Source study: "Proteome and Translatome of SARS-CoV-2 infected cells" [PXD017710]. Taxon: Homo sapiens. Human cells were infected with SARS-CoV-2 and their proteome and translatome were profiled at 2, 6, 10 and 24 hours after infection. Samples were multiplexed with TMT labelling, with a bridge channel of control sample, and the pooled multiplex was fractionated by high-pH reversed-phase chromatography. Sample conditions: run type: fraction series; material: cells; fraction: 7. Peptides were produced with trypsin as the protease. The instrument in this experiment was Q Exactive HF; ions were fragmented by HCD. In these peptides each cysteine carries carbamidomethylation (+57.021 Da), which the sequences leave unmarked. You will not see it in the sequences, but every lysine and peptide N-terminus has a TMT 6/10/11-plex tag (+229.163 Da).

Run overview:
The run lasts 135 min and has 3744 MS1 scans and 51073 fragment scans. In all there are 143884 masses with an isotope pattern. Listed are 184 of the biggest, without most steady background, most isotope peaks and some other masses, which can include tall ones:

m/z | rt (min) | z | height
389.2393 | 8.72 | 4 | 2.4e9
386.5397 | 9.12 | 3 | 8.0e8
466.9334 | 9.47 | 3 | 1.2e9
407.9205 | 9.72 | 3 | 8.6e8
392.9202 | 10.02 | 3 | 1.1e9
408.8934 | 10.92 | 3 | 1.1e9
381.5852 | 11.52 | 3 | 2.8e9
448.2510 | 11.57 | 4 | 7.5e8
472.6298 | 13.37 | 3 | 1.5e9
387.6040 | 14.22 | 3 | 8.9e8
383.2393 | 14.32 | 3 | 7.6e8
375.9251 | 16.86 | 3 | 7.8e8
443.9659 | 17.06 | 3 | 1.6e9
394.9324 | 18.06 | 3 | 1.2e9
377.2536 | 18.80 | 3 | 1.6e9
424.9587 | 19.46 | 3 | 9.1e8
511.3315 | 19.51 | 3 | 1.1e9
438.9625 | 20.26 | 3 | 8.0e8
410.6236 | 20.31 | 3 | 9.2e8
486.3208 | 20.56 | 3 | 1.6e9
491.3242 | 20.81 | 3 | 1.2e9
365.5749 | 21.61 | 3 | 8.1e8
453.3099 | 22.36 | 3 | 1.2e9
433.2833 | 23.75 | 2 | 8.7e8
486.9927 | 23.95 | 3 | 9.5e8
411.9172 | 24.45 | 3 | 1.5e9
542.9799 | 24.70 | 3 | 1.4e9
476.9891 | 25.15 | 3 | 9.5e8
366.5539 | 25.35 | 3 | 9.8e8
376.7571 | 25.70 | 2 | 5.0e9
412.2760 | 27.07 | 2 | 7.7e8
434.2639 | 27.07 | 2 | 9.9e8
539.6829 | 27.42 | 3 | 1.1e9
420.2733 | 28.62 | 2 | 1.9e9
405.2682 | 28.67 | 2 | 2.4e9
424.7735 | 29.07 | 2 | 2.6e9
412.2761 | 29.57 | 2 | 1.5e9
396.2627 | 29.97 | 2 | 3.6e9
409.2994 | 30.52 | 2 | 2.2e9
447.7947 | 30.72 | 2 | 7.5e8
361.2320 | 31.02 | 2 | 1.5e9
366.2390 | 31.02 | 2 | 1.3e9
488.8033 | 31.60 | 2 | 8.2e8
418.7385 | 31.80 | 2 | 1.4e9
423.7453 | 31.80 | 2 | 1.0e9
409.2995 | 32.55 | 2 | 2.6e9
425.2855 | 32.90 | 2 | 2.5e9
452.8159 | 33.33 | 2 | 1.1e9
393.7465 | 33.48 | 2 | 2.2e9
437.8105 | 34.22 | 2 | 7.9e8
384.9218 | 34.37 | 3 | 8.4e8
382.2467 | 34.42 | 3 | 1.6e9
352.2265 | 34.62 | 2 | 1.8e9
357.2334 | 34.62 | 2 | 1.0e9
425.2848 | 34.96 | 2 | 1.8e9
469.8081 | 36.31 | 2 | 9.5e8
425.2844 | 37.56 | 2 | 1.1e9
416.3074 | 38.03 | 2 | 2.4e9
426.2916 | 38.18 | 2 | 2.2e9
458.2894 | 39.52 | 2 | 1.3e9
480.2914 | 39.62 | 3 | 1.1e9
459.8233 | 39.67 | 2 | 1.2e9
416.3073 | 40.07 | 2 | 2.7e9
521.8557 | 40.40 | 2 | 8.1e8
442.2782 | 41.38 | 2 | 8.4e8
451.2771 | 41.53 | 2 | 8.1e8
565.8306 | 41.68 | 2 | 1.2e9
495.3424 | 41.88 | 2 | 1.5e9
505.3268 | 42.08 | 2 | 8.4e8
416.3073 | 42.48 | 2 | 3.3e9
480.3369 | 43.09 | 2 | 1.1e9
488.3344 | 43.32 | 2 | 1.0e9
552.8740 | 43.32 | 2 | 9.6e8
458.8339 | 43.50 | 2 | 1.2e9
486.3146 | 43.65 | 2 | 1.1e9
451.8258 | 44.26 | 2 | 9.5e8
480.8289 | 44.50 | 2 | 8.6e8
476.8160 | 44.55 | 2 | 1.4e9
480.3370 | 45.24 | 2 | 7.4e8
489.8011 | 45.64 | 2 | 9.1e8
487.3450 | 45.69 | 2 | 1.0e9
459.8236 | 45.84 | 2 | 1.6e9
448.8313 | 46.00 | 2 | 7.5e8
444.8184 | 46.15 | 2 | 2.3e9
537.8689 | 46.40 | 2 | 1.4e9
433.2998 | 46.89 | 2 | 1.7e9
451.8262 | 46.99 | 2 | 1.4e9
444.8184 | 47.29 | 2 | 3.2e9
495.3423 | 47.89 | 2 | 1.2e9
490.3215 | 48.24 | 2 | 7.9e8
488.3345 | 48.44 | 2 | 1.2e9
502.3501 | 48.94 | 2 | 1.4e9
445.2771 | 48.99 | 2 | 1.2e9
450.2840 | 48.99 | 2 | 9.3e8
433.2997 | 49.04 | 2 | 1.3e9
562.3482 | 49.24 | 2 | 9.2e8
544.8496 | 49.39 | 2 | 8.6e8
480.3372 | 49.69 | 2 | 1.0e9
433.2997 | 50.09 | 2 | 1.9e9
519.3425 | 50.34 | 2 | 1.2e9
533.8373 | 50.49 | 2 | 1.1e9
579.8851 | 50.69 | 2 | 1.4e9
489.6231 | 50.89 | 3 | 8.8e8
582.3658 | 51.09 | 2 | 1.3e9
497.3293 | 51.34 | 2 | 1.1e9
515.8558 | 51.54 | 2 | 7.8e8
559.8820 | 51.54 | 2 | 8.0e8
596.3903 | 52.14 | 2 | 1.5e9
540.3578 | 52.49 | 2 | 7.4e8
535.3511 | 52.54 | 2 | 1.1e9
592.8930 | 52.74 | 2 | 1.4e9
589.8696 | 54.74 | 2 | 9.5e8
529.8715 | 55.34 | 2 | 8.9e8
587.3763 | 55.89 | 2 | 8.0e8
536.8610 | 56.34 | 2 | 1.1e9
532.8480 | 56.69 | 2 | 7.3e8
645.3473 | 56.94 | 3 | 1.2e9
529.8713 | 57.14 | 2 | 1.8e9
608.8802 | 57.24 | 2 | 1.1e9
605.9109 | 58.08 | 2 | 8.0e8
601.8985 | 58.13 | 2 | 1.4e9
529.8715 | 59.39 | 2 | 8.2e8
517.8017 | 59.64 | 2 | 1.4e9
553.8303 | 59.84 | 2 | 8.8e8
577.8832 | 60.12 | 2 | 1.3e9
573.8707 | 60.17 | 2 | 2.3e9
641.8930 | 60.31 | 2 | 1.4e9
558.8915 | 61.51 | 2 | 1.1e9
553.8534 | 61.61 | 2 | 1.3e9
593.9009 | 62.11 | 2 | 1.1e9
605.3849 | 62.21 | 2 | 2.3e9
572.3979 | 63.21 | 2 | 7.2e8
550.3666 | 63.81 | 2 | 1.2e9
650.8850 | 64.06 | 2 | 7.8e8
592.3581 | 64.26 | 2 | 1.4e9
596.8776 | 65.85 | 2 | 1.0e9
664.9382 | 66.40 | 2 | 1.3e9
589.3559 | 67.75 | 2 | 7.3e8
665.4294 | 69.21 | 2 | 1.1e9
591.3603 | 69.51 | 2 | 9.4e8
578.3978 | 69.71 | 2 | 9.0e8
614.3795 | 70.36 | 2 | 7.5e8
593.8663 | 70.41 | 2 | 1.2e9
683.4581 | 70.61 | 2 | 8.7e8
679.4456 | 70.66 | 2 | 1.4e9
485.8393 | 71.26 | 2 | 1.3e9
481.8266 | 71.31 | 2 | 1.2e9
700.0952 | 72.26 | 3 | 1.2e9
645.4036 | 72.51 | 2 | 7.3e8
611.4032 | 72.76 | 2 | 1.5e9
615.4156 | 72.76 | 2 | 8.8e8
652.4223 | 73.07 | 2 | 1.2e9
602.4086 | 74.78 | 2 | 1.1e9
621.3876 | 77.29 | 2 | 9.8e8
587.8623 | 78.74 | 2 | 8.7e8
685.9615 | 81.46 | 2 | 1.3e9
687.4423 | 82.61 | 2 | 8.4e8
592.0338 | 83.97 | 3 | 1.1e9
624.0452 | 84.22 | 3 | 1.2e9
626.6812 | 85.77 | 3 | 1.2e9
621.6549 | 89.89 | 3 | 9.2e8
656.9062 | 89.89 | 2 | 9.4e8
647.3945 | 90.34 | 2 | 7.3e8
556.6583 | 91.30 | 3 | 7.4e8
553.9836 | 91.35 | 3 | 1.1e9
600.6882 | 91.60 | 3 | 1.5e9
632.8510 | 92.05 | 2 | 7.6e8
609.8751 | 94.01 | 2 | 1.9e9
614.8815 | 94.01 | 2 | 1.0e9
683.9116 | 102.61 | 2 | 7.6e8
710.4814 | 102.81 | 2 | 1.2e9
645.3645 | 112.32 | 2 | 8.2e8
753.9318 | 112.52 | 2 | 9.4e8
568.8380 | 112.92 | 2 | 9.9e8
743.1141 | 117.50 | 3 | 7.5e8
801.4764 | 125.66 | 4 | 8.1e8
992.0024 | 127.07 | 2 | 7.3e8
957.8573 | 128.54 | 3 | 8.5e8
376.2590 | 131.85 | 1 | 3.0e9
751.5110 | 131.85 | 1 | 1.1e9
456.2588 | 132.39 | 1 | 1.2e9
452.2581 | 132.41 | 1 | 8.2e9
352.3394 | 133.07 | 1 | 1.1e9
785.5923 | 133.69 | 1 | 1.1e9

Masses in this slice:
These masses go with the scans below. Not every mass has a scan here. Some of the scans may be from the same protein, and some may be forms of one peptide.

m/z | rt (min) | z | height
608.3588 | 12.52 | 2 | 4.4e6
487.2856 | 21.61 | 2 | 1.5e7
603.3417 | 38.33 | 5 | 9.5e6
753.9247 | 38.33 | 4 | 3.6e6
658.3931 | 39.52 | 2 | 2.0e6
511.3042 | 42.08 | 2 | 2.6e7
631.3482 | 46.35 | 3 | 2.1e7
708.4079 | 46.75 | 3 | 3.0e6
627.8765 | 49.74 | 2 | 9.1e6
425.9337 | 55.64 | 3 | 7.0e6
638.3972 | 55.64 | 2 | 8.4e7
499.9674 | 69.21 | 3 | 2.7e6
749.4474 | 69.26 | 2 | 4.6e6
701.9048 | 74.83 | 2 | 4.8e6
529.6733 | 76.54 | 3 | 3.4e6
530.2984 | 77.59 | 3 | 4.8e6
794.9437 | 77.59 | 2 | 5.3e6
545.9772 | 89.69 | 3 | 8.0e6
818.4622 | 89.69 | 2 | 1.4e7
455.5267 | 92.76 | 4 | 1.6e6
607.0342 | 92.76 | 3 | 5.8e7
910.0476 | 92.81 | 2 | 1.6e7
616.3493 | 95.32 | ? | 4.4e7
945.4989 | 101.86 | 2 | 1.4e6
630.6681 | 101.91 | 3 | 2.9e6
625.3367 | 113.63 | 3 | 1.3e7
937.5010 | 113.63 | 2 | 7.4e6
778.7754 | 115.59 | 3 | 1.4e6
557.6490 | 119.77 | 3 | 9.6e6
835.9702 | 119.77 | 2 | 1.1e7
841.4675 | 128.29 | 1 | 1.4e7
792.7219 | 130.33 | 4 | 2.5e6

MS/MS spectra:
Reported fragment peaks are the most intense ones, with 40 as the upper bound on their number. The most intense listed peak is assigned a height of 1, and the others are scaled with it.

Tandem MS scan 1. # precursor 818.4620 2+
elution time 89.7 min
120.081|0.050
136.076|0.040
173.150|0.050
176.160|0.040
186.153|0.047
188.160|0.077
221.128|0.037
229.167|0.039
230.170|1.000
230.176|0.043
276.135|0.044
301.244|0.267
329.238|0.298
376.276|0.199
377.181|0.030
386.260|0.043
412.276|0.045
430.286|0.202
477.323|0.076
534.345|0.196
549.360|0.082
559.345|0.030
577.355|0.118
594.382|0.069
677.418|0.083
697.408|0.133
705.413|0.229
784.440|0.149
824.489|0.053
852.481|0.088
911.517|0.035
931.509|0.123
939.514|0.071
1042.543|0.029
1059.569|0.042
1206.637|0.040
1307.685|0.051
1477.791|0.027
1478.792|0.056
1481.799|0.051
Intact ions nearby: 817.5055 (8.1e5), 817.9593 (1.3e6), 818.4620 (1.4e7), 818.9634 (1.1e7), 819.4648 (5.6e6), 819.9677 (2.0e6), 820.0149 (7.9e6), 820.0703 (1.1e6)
Potential peptides:
* VTFQFSYGTK (prob. 99%)
From: Sorting and assembly machinery component 50 homolog (SAMM50, Q9Y512)
Fragment assignments: 120.081: F immonium; 136.076: Y immonium; 230.170: cleaved tag; 276.135: FQ internal; 301.244: a1; 329.238: b1; 376.276: y1; 377.181: TFQ internal; 412.276: b2-H2O; 430.286: b2; 477.323: y2; 534.345: y3; 549.360: a3; 559.345: b3-H2O; 577.355: b3; 677.418: a4; 697.408: y4; 705.413: b4; 784.440: y5; 824.489: a5; 852.481: b5; 911.517: a6; 931.509: y6; 939.514: b6; 1042.543: y7-NH3; 1059.569: y7; 1206.637: y8; 1307.685: y9

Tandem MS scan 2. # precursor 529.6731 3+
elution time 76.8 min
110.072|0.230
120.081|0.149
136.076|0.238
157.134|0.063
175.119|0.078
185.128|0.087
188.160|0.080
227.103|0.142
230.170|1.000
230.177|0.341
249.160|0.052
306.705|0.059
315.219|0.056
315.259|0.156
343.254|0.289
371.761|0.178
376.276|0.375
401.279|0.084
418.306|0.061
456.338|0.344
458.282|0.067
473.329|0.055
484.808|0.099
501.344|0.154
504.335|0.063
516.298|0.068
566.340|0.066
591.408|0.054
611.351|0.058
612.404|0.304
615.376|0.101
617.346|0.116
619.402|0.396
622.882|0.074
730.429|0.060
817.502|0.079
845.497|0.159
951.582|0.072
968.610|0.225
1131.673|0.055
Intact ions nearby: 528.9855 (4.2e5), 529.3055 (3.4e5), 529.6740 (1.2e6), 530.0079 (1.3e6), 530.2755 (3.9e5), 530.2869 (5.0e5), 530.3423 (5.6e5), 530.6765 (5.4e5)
Potential peptides:
* ILYPEIPRK (prob. 99%)
From: Bifunctional polynucleotide phosphatase/kinase (PNKP, Q96T60)
Fragment assignments: 136.076: Y immonium; 227.103: PE internal; 230.170: cleaved tag; 306.705: y3-NH3++; 315.219: y3++; 315.259: a1; 343.254: b1; 371.761: y4++; 376.276: y1; 456.338: b2; 484.808: y6++; 566.340: y7++; 591.408: a3; 612.404: y3-NH3; 619.402: b3; 622.882: y8++; 817.502: a5; 845.497: b5; 951.582: y6-NH3; 968.610: y6; 1131.673: y7

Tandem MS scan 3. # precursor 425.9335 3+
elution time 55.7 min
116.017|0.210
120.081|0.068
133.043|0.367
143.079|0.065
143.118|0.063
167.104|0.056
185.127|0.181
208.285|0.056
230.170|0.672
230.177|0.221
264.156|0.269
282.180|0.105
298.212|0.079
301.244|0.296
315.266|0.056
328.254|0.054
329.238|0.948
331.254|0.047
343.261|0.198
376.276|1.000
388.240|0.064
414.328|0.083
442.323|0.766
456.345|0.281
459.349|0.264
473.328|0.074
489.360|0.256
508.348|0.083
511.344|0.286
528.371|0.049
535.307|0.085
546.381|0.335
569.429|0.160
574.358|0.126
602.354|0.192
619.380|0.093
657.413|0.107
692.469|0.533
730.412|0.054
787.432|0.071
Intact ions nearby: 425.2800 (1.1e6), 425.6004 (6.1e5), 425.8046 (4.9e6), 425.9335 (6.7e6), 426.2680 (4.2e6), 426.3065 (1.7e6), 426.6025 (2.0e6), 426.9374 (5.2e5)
Potential peptides:
* VLCQGLK (prob. 99%)
From: Ribonuclease inhibitor (RNH1, P13489)
Fragment assignments: 133.043: C(cam) immonium; 230.170: cleaved tag; 301.244: a1; 329.238: b1; 376.276: y1; 414.328: a2; 442.323: b2; 489.360: y2; 528.371: y3-H2O; 546.381: y3; 574.358: a3; 602.354: b3; 657.413: y4-NH3; 730.412: b4; 787.432: b5

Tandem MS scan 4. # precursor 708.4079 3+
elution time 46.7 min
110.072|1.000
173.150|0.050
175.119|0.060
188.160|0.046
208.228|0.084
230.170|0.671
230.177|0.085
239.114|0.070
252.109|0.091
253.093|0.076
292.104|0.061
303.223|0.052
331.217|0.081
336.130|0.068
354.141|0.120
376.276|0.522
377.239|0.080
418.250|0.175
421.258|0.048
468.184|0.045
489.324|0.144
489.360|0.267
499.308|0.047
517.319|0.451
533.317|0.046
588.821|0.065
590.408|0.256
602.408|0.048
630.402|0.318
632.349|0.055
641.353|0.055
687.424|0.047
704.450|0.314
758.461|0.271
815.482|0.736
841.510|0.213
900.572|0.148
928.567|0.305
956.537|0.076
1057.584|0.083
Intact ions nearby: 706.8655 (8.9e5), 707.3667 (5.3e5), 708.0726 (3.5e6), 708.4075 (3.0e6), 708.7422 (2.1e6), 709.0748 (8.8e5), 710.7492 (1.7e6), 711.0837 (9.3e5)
Potential peptides:
* TSVIQGIHTDHNTLK as its M+1 isotope (prob. 99%)
From: Complex III assembly factor LYRM7 (LYRM7, Q5U5X0)
Fragment assignments: 110.072: H immonium; 230.170: cleaved tag; 239.114: HT internal; 252.109: HN internal; 253.093: DH internal; 303.223: a1; 331.217: b1; 336.130: HTD-H2O internal; 354.141: HTD internal; 376.276: y1; 418.250: b2; 421.258: y5++; 468.184: TDHN internal; 489.324: a3; 489.360: y2; 499.308: b3-H2O; 517.319: b3; 533.317: b8++; 588.821: y8-H2O++; 590.408: y3; 602.408: a4; 630.402: b4; 632.349: b10-H2O++; 641.353: b10++; 687.424: y4-NH3; 704.450: y4; 758.461: b5; 815.482: b6; 841.510: y5; 900.572: a7; 928.567: b7; 956.537: y6; 1057.584: y7

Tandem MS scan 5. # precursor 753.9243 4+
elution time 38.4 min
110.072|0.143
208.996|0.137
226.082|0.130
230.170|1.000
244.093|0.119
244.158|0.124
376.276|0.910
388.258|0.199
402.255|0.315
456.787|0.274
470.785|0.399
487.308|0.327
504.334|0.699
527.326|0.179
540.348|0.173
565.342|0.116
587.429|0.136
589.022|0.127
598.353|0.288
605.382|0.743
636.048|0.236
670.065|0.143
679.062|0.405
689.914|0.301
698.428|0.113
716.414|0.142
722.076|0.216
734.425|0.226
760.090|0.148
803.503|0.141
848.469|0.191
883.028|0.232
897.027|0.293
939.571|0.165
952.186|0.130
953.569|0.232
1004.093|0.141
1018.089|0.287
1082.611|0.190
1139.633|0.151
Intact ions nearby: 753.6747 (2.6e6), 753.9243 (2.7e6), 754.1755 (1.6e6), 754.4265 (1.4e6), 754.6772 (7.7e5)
Potential peptides:
* KSEHLSVRPQTALEENETQK as its M+1 isotope (prob. 99%)
From: Small ribosomal subunit protein mS23 (MRPS23, Q9Y3D9)
Fragment assignments: 110.072: H immonium; 226.082: EN-H2O internal; 230.170: cleaved tag; 244.093: EN internal; 244.158: y2-NH3++; 376.276: y1; 402.255: b3++; 470.785: b4++; 487.308: y2-NH3; 504.334: y2; 527.326: b5++; 587.429: b1; 598.353: b12+++; 605.382: y3; 636.048: b13+++; 679.062: b14+++; 689.914: b8-NH3++; 698.428: b8++; 716.414: y4-H2O; 722.076: b15+++; 734.425: y4; 760.090: b16+++; 803.503: b3; 848.469: y5; 897.027: b12++; 953.569: b13++; 1018.089: b14++; 1082.611: b15++; 1139.633: b16++

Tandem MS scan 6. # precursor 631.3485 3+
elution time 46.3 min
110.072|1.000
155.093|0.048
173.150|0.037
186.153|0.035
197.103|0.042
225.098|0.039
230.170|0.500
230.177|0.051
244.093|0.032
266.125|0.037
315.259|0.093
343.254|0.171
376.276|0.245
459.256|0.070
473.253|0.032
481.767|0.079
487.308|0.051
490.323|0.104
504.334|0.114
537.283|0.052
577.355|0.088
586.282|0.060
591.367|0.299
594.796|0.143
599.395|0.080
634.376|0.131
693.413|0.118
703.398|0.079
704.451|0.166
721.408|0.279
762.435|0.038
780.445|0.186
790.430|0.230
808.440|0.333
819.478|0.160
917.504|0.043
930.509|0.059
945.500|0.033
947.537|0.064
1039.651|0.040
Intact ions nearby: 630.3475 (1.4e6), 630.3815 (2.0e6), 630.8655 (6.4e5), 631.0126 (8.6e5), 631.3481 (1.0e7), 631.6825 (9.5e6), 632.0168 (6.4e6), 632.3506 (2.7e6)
Potential peptides:
* IFSGSSHQDLSQK (prob. 99%)
From: Ribose-phosphate pyrophosphokinase 1 (PRPS1, P60891) (or a close relative)
Fragment assignments: 110.072: H immonium; 197.103: SH-CO internal; 225.098: SH internal; 230.170: cleaved tag; 244.093: QD internal; 266.125: HQ internal; 315.259: a1; 343.254: b1; 376.276: y1; 473.253: b7++; 487.308: y2-NH3; 490.323: b2; 504.334: y2; 537.283: b8++; 577.355: b3; 586.282: b9-NH3++; 591.367: y3; 594.796: b9++; 634.376: b4; 693.413: a5; 703.398: b5-H2O; 704.451: y4; 721.408: b5; 780.445: a6; 790.430: b6-H2O; 808.440: b6; 819.478: y5; 917.504: a7; 930.509: y6-NH3; 945.500: b7; 947.537: y6

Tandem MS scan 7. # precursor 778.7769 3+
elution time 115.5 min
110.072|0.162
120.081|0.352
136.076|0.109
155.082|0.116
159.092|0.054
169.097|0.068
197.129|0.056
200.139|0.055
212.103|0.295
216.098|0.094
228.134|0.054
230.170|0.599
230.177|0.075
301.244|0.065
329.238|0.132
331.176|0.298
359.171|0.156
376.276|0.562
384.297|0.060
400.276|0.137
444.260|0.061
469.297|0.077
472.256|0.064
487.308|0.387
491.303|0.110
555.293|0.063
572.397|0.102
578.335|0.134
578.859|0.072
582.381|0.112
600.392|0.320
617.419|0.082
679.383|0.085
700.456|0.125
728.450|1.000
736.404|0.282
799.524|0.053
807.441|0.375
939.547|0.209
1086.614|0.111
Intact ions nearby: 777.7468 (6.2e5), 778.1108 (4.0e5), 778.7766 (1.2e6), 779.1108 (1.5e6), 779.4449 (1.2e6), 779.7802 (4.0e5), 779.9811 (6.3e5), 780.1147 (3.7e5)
Potential peptides:
* VASIQPGGFLTNIAGTSDK (prob. 99%)
From: 17-beta-hydroxysteroid dehydrogenase type 2 (HSD17B2, P37059)
Fragment assignments: 120.081: F immonium; 155.082: PG internal; 200.139: NI-CO internal; 212.103: PGG internal; 216.098: TN internal; 228.134: NI internal; 230.170: cleaved tag; 301.244: a1; 329.238: b1; 359.171: PGGF internal; 376.276: y1; 400.276: b2; 469.297: b3-H2O; 472.256: PGGFL internal; 487.308: b3; 491.303: y2; 572.397: a4; 578.335: y3; 582.381: b4-H2O; 600.392: b4; 679.383: y4; 700.456: a5; 728.450: b5; 736.404: y5; 807.441: y6; 939.547: b8; 1086.614: b9

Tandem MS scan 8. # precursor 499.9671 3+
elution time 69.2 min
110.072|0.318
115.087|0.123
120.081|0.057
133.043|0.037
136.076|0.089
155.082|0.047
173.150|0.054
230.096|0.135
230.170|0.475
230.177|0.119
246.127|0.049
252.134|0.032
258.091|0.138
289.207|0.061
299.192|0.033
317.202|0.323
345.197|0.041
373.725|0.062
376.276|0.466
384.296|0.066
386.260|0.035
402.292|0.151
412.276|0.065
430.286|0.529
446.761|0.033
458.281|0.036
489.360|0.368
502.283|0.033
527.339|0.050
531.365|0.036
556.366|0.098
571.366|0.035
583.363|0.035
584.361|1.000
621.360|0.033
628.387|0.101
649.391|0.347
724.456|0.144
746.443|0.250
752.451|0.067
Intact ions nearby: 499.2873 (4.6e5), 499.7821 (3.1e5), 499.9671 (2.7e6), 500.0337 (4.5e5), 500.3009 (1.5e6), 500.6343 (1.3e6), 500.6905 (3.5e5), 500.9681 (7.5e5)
Potential peptides:
* SLPGPAPCLK (prob. 99%)
From: AMP deaminase 2 (AMPD2, Q01433)
Fragment assignments: 133.043: C(cam) immonium; 155.082: PG internal; 230.096: PC-CO internal; 230.170: cleaved tag; 252.134: PGP internal; 258.091: PC internal; 289.207: a1; 317.202: b1; 373.725: y4++; 376.276: y1; 402.292: a2; 412.276: b2-H2O; 430.286: b2; 489.360: y2; 527.339: b3; 556.366: a4; 584.361: b4; 649.391: y3; 724.456: a6; 746.443: y4; 752.451: b6

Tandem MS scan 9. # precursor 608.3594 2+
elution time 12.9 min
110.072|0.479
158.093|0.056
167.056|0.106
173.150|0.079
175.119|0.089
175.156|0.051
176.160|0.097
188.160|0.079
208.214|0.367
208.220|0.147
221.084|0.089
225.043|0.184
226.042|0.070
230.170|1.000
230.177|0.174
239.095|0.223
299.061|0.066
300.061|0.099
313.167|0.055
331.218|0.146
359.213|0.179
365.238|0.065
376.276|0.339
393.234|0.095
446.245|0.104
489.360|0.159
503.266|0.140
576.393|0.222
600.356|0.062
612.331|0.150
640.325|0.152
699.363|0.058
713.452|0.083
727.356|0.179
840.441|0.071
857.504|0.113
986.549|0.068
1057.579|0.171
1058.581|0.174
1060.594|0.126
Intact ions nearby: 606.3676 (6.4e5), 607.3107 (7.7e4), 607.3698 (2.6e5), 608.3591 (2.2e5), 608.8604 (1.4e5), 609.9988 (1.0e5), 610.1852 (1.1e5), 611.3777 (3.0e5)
Potential peptides:
* ESGHSLK (prob. 99%)
From: Sorting and assembly machinery component 50 homolog (SAMM50, Q9Y512)
Fragment assignments: 110.072: H immonium; 230.170: cleaved tag; 331.218: a1; 359.213: b1; 376.276: y1; 446.245: b2; 489.360: y2; 503.266: b3; 576.393: y3; 612.331: a4; 640.325: b4; 699.363: a5; 713.452: y4; 727.356: b5; 840.441: b6; 857.504: y6

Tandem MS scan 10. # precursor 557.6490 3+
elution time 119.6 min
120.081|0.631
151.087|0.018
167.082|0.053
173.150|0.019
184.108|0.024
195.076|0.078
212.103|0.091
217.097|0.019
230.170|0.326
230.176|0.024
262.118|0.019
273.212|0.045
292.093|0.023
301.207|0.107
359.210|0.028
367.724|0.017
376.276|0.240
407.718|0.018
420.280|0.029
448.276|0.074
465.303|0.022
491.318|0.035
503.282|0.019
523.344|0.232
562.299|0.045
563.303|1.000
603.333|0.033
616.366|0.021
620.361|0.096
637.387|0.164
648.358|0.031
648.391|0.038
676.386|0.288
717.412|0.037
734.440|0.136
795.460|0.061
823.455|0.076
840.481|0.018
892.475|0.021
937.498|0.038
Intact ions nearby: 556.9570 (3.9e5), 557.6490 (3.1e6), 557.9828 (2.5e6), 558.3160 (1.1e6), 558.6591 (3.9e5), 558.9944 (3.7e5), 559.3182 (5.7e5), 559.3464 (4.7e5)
Potential peptides:
* AFDLFNPNFK (prob. 99%)
From: Small ribosomal subunit protein mS23 (MRPS23, Q9Y3D9)
Fragment assignments: 120.081: F immonium; 184.108: NP-CO internal; 212.103: NP internal; 230.170: cleaved tag; 262.118: FN internal; 273.212: a1; 301.207: b1; 359.210: y4-NH3++; 367.724: y4++; 376.276: y1; 420.280: a2; 448.276: b2; 523.344: y2; 563.303: b3; 603.333: y8-H2O++; 620.361: y3-NH3; 637.387: y3; 648.391: a4; 676.386: b4; 717.412: y4-NH3; 734.440: y4; 795.460: a5; 823.455: b5; 937.498: b6

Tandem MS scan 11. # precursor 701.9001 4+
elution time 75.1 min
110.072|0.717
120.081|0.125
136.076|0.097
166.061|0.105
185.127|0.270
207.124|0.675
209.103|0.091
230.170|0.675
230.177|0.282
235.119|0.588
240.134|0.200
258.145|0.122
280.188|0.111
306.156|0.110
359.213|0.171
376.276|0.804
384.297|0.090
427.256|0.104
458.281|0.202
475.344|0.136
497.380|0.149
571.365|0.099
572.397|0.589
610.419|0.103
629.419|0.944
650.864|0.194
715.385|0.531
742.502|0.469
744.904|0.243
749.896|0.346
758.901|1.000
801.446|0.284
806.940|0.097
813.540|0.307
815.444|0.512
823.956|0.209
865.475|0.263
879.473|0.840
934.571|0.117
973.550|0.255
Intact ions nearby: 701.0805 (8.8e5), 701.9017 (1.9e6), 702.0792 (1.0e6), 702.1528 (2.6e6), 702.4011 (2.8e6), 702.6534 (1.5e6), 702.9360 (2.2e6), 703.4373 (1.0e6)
Potential peptides:
* EVINRPFTNESLQPHALGPVK (prob. 99%)
From: Kinesin-like protein KIF22 (KIF22, Q14807)
Fragment assignments: 110.072: H immonium; 120.081: F immonium; 185.127: AL internal; 207.124: PH-CO internal; 209.103: HA internal; 230.170: cleaved tag; 235.119: PH internal; 306.156: PHA internal; 359.213: b1; 376.276: y1; 458.281: b2; 475.344: y2; 571.365: b3; 572.397: y3; 629.419: y4; 650.864: b9++; 715.385: b10++; 742.502: y5; 749.896: b11-H2O++; 758.901: b11++; 801.446: y13-NH3++; 813.540: y6; 815.444: b12++; 879.473: b13++

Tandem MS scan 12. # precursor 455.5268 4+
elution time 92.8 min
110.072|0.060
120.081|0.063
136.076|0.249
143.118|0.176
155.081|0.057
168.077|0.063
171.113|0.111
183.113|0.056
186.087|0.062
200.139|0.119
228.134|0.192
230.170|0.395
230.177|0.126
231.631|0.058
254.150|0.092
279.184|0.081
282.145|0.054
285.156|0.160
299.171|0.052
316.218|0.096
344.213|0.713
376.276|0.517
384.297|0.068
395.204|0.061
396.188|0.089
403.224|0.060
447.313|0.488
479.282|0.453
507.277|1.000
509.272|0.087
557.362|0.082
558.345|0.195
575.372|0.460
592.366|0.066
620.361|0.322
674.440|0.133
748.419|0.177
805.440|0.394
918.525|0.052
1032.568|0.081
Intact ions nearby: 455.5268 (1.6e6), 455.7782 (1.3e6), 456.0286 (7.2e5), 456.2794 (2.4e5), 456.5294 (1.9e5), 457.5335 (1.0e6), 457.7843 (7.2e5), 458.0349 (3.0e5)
Potential peptides:
* NYIQGINLVQAK (prob. 99%)
From: Large ribosomal subunit protein bL12m (MRPL12, P52815)
Fragment assignments: 136.076: Y immonium; 143.118: GI-CO internal; 171.113: GI internal; 186.087: QG internal; 200.139: IN-CO internal; 228.134: IN internal; 230.170: cleaved tag; 285.156: GIN internal; 299.171: IQG internal; 316.218: a1; 344.213: b1; 376.276: y1; 447.313: y2; 479.282: a2; 507.277: b2; 557.362: y3-H2O; 558.345: y3-NH3; 575.372: y3; 592.366: a3; 620.361: b3; 674.440: y4; 748.419: b4; 805.440: b5; 918.525: b6; 1032.568: b7

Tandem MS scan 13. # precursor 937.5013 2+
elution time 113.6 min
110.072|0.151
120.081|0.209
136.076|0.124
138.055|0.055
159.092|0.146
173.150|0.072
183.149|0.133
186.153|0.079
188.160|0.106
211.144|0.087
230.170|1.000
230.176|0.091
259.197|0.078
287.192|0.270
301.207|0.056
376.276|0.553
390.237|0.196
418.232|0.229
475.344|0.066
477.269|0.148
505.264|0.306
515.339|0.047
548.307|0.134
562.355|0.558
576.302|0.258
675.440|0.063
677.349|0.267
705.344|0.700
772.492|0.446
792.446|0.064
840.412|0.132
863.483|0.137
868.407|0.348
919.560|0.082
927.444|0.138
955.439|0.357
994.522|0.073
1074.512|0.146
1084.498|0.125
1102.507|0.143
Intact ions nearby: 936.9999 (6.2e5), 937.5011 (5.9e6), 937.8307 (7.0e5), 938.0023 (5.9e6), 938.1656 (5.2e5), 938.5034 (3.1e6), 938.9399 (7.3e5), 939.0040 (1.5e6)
Potential peptides:
* GMSAEYSFPIWK (prob. 99%)
From: Sorting and assembly machinery component 50 homolog (SAMM50, Q9Y512)
Fragment assignments: 120.081: F immonium; 136.076: Y immonium; 159.092: W immonium; 183.149: PI-CO internal; 211.144: PI internal; 230.170: cleaved tag; 259.197: a1; 287.192: b1; 376.276: y1; 390.237: a2; 418.232: b2; 477.269: a3; 505.264: b3; 548.307: a4; 562.355: y2; 576.302: b4; 675.440: y3; 677.349: a5; 705.344: b5; 772.492: y4; 840.412: a6; 868.407: b6; 919.560: y5; 927.444: a7; 955.439: b7; 1074.512: a8; 1084.498: b8-H2O; 1102.507: b8
Probable second peptide in the scan: AITYNAMLAETSTVFHQNDVK (3+), giving 475.344: y2; 515.339: b3; 792.446: b5; 863.483: b6; 994.522: b7

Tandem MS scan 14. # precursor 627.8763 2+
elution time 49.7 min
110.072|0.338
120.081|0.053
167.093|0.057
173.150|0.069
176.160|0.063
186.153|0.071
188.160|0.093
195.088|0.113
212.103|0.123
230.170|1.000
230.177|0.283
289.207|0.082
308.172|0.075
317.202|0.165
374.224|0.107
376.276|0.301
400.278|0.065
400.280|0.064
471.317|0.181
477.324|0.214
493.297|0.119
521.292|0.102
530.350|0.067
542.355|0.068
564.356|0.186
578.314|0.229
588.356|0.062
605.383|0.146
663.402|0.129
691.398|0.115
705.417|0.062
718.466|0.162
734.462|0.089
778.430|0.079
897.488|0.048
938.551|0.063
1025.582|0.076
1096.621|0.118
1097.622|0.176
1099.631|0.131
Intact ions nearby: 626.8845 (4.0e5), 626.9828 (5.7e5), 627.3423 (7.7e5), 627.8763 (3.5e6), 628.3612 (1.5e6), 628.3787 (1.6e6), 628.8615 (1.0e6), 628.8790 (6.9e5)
Potential peptides:
* SGFGISTK (prob. 99%)
From: Fatty acid 2-hydroxylase (FA2H, Q7L5A8)
Fragment assignments: 120.081: F immonium; 230.170: cleaved tag; 289.207: a1; 317.202: b1; 374.224: b2; 376.276: y1; 477.324: y2; 493.297: a3; 521.292: b3; 564.356: y3; 578.314: b4; 663.402: a5; 691.398: b5; 734.462: y5; 778.430: b6; 938.551: y7

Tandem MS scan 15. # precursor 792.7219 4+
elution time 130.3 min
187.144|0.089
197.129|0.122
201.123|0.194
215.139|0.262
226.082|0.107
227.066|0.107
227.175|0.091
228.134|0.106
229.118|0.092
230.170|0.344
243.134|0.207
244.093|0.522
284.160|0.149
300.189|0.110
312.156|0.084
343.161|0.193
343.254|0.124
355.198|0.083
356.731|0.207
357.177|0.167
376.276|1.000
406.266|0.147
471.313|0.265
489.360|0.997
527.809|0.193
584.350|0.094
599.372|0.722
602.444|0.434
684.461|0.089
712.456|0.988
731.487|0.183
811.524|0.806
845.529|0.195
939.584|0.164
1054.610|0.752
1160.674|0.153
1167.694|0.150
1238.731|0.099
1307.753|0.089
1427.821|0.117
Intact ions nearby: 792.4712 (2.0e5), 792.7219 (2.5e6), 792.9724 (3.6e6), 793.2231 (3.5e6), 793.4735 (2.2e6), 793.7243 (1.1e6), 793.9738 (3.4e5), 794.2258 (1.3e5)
Potential peptides:
* IQQLVQDIASLTLLEISDLNELLK (prob. 99%)
From: Large ribosomal subunit protein bL12m (MRPL12, P52815)
Fragment assignments: 187.144: LT-CO internal; 197.129: LT-H2O internal; 201.123: SL internal; 215.139: LT internal; 227.175: LL internal; 228.134: VQ internal; 229.118: DI internal; 230.170: cleaved tag; 243.134: LE internal; 244.093: QD internal; 343.161: VQD internal; 343.254: b1; 357.177: QDI internal; 376.276: y1; 471.313: b2; 489.360: y2; 599.372: b3; 602.444: y3; 684.461: a4; 712.456: b4; 731.487: y4; 811.524: b5; 845.529: y5; 939.584: b6; 1054.610: b7; 1160.674: y8; 1167.694: b8; 1238.731: b9; 1307.753: b10-H2O

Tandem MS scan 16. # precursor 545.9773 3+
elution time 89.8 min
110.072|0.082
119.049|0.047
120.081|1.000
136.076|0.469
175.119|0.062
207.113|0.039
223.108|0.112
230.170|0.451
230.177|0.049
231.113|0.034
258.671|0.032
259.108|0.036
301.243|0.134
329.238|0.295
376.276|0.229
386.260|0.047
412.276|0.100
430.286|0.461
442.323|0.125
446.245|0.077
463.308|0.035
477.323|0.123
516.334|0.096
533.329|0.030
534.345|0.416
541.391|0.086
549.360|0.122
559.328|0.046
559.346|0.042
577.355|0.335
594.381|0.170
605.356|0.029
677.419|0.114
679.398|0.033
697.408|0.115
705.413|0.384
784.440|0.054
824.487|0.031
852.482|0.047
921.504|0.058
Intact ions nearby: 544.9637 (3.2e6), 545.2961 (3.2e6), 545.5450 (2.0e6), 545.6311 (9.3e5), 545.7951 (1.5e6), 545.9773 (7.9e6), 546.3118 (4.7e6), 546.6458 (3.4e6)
The same neutral mass as scan 1, at another charge and at about the same time. Recurring here: that scan's b3, b4, b5, y1, y2, y3, y4 and y5.
Potential peptides:
* VTFQFSYGTK (prob. 99%)
From: Sorting and assembly machinery component 50 homolog (SAMM50, Q9Y512)
Fragment assignments: 120.081: F immonium; 136.076: Y immonium; 230.170: cleaved tag; 258.671: y3-H2O++; 301.243: a1; 329.238: b1; 376.276: y1; 412.276: b2-H2O; 430.286: b2; 477.323: y2; 516.334: y3-H2O; 534.345: y3; 549.360: a3; 559.346: b3-H2O; 577.355: b3; 677.419: a4; 679.398: y4-H2O; 697.408: y4; 705.413: b4; 784.440: y5; 824.487: a5; 852.482: b5; 921.504: b6-H2O

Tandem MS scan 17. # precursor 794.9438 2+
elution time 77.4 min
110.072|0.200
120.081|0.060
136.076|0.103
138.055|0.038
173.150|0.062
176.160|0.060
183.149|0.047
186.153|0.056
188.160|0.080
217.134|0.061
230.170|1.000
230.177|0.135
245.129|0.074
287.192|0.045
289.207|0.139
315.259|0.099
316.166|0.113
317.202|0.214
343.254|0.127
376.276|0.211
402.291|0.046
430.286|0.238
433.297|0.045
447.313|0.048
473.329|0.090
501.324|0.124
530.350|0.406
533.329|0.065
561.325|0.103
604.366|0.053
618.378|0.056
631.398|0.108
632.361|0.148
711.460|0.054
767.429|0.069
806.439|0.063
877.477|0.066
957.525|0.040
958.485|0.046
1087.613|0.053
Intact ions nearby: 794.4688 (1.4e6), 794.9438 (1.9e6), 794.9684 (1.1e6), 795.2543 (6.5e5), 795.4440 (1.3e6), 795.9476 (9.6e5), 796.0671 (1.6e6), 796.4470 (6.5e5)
Potential peptides:
* SPFAYYTPGK (prob. 99%)
From: 17-beta-hydroxysteroid dehydrogenase type 2 (HSD17B2, P37059)
Fragment assignments: 120.081: F immonium; 136.076: Y immonium; 230.170: cleaved tag; 289.207: a1; 316.166: PFA internal; 317.202: b1; 376.276: y1; 433.297: y2; 530.350: y3; 533.329: a3; 561.325: b3; 604.366: a4; 631.398: y4; 632.361: b4; 957.525: y6; 958.485: b6
Probable second peptide in the scan: LSAPLAGMGNAK (2+), giving 430.286: b2; 447.313: y2; 501.324: b3; 618.378: y4; 711.460: b5; 806.439: y6; 877.477: y7; 1087.613: y9

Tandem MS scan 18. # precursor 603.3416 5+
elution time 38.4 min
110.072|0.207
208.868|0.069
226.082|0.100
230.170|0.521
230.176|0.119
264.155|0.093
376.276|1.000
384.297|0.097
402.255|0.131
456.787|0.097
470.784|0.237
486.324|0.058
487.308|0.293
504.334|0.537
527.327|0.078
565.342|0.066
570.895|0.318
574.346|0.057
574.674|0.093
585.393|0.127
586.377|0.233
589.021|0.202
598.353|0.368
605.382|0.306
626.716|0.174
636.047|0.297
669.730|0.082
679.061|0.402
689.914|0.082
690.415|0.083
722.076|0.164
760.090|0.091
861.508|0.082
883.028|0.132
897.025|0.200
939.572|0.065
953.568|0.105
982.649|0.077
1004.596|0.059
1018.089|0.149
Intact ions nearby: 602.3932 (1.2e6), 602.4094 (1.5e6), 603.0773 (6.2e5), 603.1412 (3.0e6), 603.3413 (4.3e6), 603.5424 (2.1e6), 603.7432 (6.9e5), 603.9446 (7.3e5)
Potential peptides:
* KSEHLSVRPQTALEENETQK as its M+1 isotope (prob. 99%)
From: Small ribosomal subunit protein mS23 (MRPS23, Q9Y3D9)
Fragment assignments: 110.072: H immonium; 230.170: cleaved tag; 376.276: y1; 402.255: b3++; 470.784: b4++; 486.324: y2-H2O; 487.308: y2-NH3; 504.334: y2; 527.327: b5++; 574.674: b11+++; 598.353: b12+++; 605.382: y3; 636.047: b13+++; 679.061: b14+++; 689.914: b8-NH3++; 690.415: b8-NH3++ M+1; 722.076: b15+++; 760.090: b16+++; 861.508: b11++; 897.025: b12++; 953.568: b13++; 1018.089: b14++

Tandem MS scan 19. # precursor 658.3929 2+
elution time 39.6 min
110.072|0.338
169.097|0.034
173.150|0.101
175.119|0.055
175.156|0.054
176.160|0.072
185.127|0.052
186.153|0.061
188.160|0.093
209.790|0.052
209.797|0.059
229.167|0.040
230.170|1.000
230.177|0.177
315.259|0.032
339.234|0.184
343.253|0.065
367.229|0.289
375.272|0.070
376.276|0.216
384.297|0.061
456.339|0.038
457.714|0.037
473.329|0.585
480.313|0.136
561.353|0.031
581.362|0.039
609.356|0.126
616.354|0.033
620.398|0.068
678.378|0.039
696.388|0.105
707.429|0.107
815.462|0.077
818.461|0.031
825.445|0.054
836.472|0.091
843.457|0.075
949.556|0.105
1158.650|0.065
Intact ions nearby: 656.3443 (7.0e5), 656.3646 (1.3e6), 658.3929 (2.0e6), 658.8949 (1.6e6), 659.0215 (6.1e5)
Potential peptides:
* HLESFPK (prob. 99%)
From: Small ribosomal subunit protein mS31 (MRPS31, Q92665)
Fragment assignments: 110.072: H immonium; 230.170: cleaved tag; 339.234: a1; 367.229: b1; 376.276: y1; 473.329: y2; 480.313: b2; 581.362: a3; 609.356: b3; 620.398: y3; 678.378: b4-H2O; 696.388: b4; 707.429: y4; 815.462: a5; 818.461: y5-H2O; 825.445: b5-H2O; 836.472: y5; 843.457: b5; 949.556: y6

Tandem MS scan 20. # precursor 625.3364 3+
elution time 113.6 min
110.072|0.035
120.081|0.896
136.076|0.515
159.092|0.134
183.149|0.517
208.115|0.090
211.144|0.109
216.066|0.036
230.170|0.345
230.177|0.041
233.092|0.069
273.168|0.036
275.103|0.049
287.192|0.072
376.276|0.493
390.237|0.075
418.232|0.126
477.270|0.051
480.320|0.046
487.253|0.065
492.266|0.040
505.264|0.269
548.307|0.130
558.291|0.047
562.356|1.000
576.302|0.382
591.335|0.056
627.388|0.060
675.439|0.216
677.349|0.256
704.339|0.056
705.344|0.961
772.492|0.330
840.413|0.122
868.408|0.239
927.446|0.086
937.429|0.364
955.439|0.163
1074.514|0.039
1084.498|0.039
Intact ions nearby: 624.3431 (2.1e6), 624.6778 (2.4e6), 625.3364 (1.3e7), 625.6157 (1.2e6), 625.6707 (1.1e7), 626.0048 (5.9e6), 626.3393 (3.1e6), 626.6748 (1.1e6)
Same neutral mass as scan 13, in a different charge state and at about the same time. Recurring here: that scan's b4, b5, b6, b7, y1, y2, y3 and y4.
Potential peptides:
* GMSAEYSFPIWK (prob. 99%)
From: Sorting and assembly machinery component 50 homolog (SAMM50, Q9Y512)
Fragment assignments: 120.081: F immonium; 136.076: Y immonium; 159.092: W immonium; 183.149: PI-CO internal; 211.144: PI internal; 230.170: cleaved tag; 273.168: y2-NH3++; 287.192: b1; 376.276: y1; 390.237: a2; 418.232: b2; 477.270: a3; 487.253: b3-H2O; 505.264: b3; 548.307: a4; 558.291: b4-H2O; 562.356: y2; 576.302: b4; 675.439: y3; 677.349: a5; 705.344: b5; 772.492: y4; 840.413: a6; 868.408: b6; 927.446: a7; 937.429: b7-H2O; 955.439: b7; 1084.498: b8-H2O

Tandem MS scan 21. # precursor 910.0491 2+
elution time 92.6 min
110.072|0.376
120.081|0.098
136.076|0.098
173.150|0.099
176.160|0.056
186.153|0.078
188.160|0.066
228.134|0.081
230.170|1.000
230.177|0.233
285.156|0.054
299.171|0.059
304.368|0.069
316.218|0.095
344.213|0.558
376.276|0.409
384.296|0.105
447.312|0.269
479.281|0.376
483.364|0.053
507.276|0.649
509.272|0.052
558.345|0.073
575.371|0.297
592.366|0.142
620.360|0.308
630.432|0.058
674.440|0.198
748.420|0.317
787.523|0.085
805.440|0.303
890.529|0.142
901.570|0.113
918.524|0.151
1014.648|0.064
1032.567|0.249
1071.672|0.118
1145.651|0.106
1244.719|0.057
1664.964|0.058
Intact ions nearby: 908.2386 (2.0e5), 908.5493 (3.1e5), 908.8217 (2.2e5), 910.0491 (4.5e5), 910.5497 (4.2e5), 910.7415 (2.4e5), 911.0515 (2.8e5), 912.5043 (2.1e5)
The same neutral mass as scan 12, at another charge and at about the same time. The peaks in common include scan 12's b4, b5, b6, b7, y1, y2, y3 and y4.
Potential peptides:
* NYIQGINLVQAK (prob. 99%)
From: Large ribosomal subunit protein bL12m (MRPL12, P52815)
Fragment assignments: 136.076: Y immonium; 228.134: IN internal; 230.170: cleaved tag; 285.156: GIN internal; 299.171: IQG internal; 316.218: a1; 344.213: b1; 376.276: y1; 447.312: y2; 479.281: a2; 507.276: b2; 558.345: y3-NH3; 575.371: y3; 592.366: a3; 620.360: b3; 674.440: y4; 748.420: b4; 787.523: y5; 805.440: b5; 890.529: a6; 901.570: y6; 918.524: b6; 1014.648: y7; 1032.567: b7; 1071.672: y8; 1145.651: b8; 1244.719: b9

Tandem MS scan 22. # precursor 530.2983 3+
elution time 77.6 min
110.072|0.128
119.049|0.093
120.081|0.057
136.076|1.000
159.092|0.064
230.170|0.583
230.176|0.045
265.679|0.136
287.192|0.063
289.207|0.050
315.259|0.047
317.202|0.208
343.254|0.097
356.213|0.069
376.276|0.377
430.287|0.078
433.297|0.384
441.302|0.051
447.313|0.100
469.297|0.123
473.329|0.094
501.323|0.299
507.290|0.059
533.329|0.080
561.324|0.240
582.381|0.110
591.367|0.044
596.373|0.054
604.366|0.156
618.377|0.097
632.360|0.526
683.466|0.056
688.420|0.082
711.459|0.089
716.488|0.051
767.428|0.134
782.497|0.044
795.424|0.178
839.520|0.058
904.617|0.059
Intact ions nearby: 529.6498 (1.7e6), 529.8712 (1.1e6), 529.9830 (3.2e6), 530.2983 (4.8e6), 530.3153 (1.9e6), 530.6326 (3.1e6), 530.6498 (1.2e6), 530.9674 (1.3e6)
Same neutral mass as scan 17, at another charge and at about the same time. Shared peaks include scan 17's b1, b3, b4, y1 and y2.
Potential peptides:
* SPFAYYTPGK (prob. 99%)
From: 17-beta-hydroxysteroid dehydrogenase type 2 (HSD17B2, P37059)
Fragment assignments: 120.081: F immonium; 136.076: Y immonium; 230.170: cleaved tag; 265.679: y3++; 289.207: a1; 317.202: b1; 376.276: y1; 433.297: y2; 533.329: a3; 561.324: b3; 604.366: a4; 632.360: b4; 767.428: a5; 795.424: b5
Probable second peptide in the scan: LSAPLAGMGNAK (3+), giving 430.287: b2; 447.313: y2; 501.323: b3; 618.377: y4; 711.459: b5; 782.497: b6; 839.520: b7

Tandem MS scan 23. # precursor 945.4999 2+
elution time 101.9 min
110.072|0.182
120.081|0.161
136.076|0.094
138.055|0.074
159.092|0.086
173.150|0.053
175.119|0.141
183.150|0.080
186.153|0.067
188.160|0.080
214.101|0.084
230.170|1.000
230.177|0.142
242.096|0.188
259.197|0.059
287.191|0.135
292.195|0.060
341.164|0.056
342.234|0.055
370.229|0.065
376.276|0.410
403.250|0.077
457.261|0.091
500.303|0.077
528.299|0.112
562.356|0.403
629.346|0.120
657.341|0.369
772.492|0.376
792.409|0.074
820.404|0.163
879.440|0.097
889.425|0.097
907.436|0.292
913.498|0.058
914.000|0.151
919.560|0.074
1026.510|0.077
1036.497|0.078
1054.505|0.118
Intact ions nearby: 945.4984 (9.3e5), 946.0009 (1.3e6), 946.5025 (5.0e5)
Relative to scan 13, the neutral mass is about 16.00 Da heavier. Shared peaks include scan 13's b1, y1, y2, y4 and y5.
Potential peptides:
* GM[Oxidation]SAEYSFPIWK (prob. 90%)
From: Sorting and assembly machinery component 50 homolog (SAMM50, Q9Y512)
Fragment assignments: 120.081: F immonium; 136.076: Y immonium; 159.092: W immonium; 230.170: cleaved tag; 259.197: a1; 287.191: b1; 370.229: b2-CH4SO; 376.276: y1; 457.261: b3-CH4SO; 528.299: b4-CH4SO; 562.356: y2; 657.341: b5-CH4SO; 772.492: y4; 820.404: b6-CH4SO; 907.436: b7-CH4SO; 913.498: parent-CH4SO++; 919.560: y5; 1054.505: b8-CH4SO

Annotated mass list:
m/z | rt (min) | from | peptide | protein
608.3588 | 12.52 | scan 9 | ESGHSLK | SAMM50
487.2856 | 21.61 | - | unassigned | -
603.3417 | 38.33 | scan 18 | KSEHLSVRPQTALEENETQK as its M+1 isotope | MRPS23
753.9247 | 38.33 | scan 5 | KSEHLSVRPQTALEENETQK as its M+1 isotope | MRPS23
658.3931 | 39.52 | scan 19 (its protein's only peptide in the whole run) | HLESFPK | MRPS31 (rests on one peptide)
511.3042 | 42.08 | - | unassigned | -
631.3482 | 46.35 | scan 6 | IFSGSSHQDLSQK | PRPS1 (or a close relative)
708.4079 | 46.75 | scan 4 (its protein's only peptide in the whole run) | TSVIQGIHTDHNTLK as its M+1 isotope | LYRM7 (rests on one peptide)
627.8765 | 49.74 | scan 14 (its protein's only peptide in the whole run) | SGFGISTK | FA2H (rests on one peptide)
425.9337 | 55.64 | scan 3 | VLCQGLK | RNH1
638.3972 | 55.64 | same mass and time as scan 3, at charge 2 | VLCQGLK | RNH1
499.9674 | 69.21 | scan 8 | SLPGPAPCLK | AMPD2
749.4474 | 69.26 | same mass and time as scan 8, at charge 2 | SLPGPAPCLK | AMPD2
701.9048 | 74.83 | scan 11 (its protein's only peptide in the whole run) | EVINRPFTNESLQPHALGPVK | KIF22 (rests on one peptide)
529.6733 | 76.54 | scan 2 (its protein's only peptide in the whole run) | ILYPEIPRK | PNKP (rests on one peptide)
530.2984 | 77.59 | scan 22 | SPFAYYTPGK | HSD17B2
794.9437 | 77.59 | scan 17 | SPFAYYTPGK | HSD17B2
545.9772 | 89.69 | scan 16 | VTFQFSYGTK | SAMM50
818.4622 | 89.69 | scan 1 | VTFQFSYGTK | SAMM50
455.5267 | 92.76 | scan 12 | NYIQGINLVQAK | MRPL12
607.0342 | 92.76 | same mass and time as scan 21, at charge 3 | NYIQGINLVQAK | MRPL12
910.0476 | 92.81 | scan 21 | NYIQGINLVQAK | MRPL12
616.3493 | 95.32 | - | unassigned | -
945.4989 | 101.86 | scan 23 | GM[Oxidation]SAEYSFPIWK | SAMM50
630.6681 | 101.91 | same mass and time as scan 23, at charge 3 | GM[Oxidation]SAEYSFPIWK | SAMM50
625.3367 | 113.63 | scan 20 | GMSAEYSFPIWK | SAMM50
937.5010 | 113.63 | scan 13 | GMSAEYSFPIWK | SAMM50
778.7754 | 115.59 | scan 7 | VASIQPGGFLTNIAGTSDK | HSD17B2
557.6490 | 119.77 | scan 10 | AFDLFNPNFK | MRPS23
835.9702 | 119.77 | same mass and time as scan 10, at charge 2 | AFDLFNPNFK | MRPS23
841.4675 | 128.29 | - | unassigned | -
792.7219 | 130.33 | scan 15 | IQQLVQDIASLTLLEISDLNELLK | MRPL12

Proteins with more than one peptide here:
- Scans 1, 9, 13, 16, 20 and 23: 3 peptides of Sorting and assembly machinery component 50 homolog (SAMM50, Q9Y512). These scans cover residues 159-168, 210-221 and 249-255 of its 469 residues.
- Scans 5, 10 and 18: 2 peptides of Small ribosomal subunit protein mS23 (MRPS23, Q9Y3D9). These scans cover residues 84-93 and 150-169 of its 190 residues.
- Scans 7, 17 and 22: 2 peptides of 17-beta-hydroxysteroid dehydrogenase type 2 (HSD17B2, P37059). These scans cover residues 257-275 and 333-342 of its 387 residues.
- Scans 12, 15 and 21: 2 peptides of Large ribosomal subunit protein bL12m (MRPL12, P52815). These scans cover residues 64-87 and 151-162 of its 198 residues.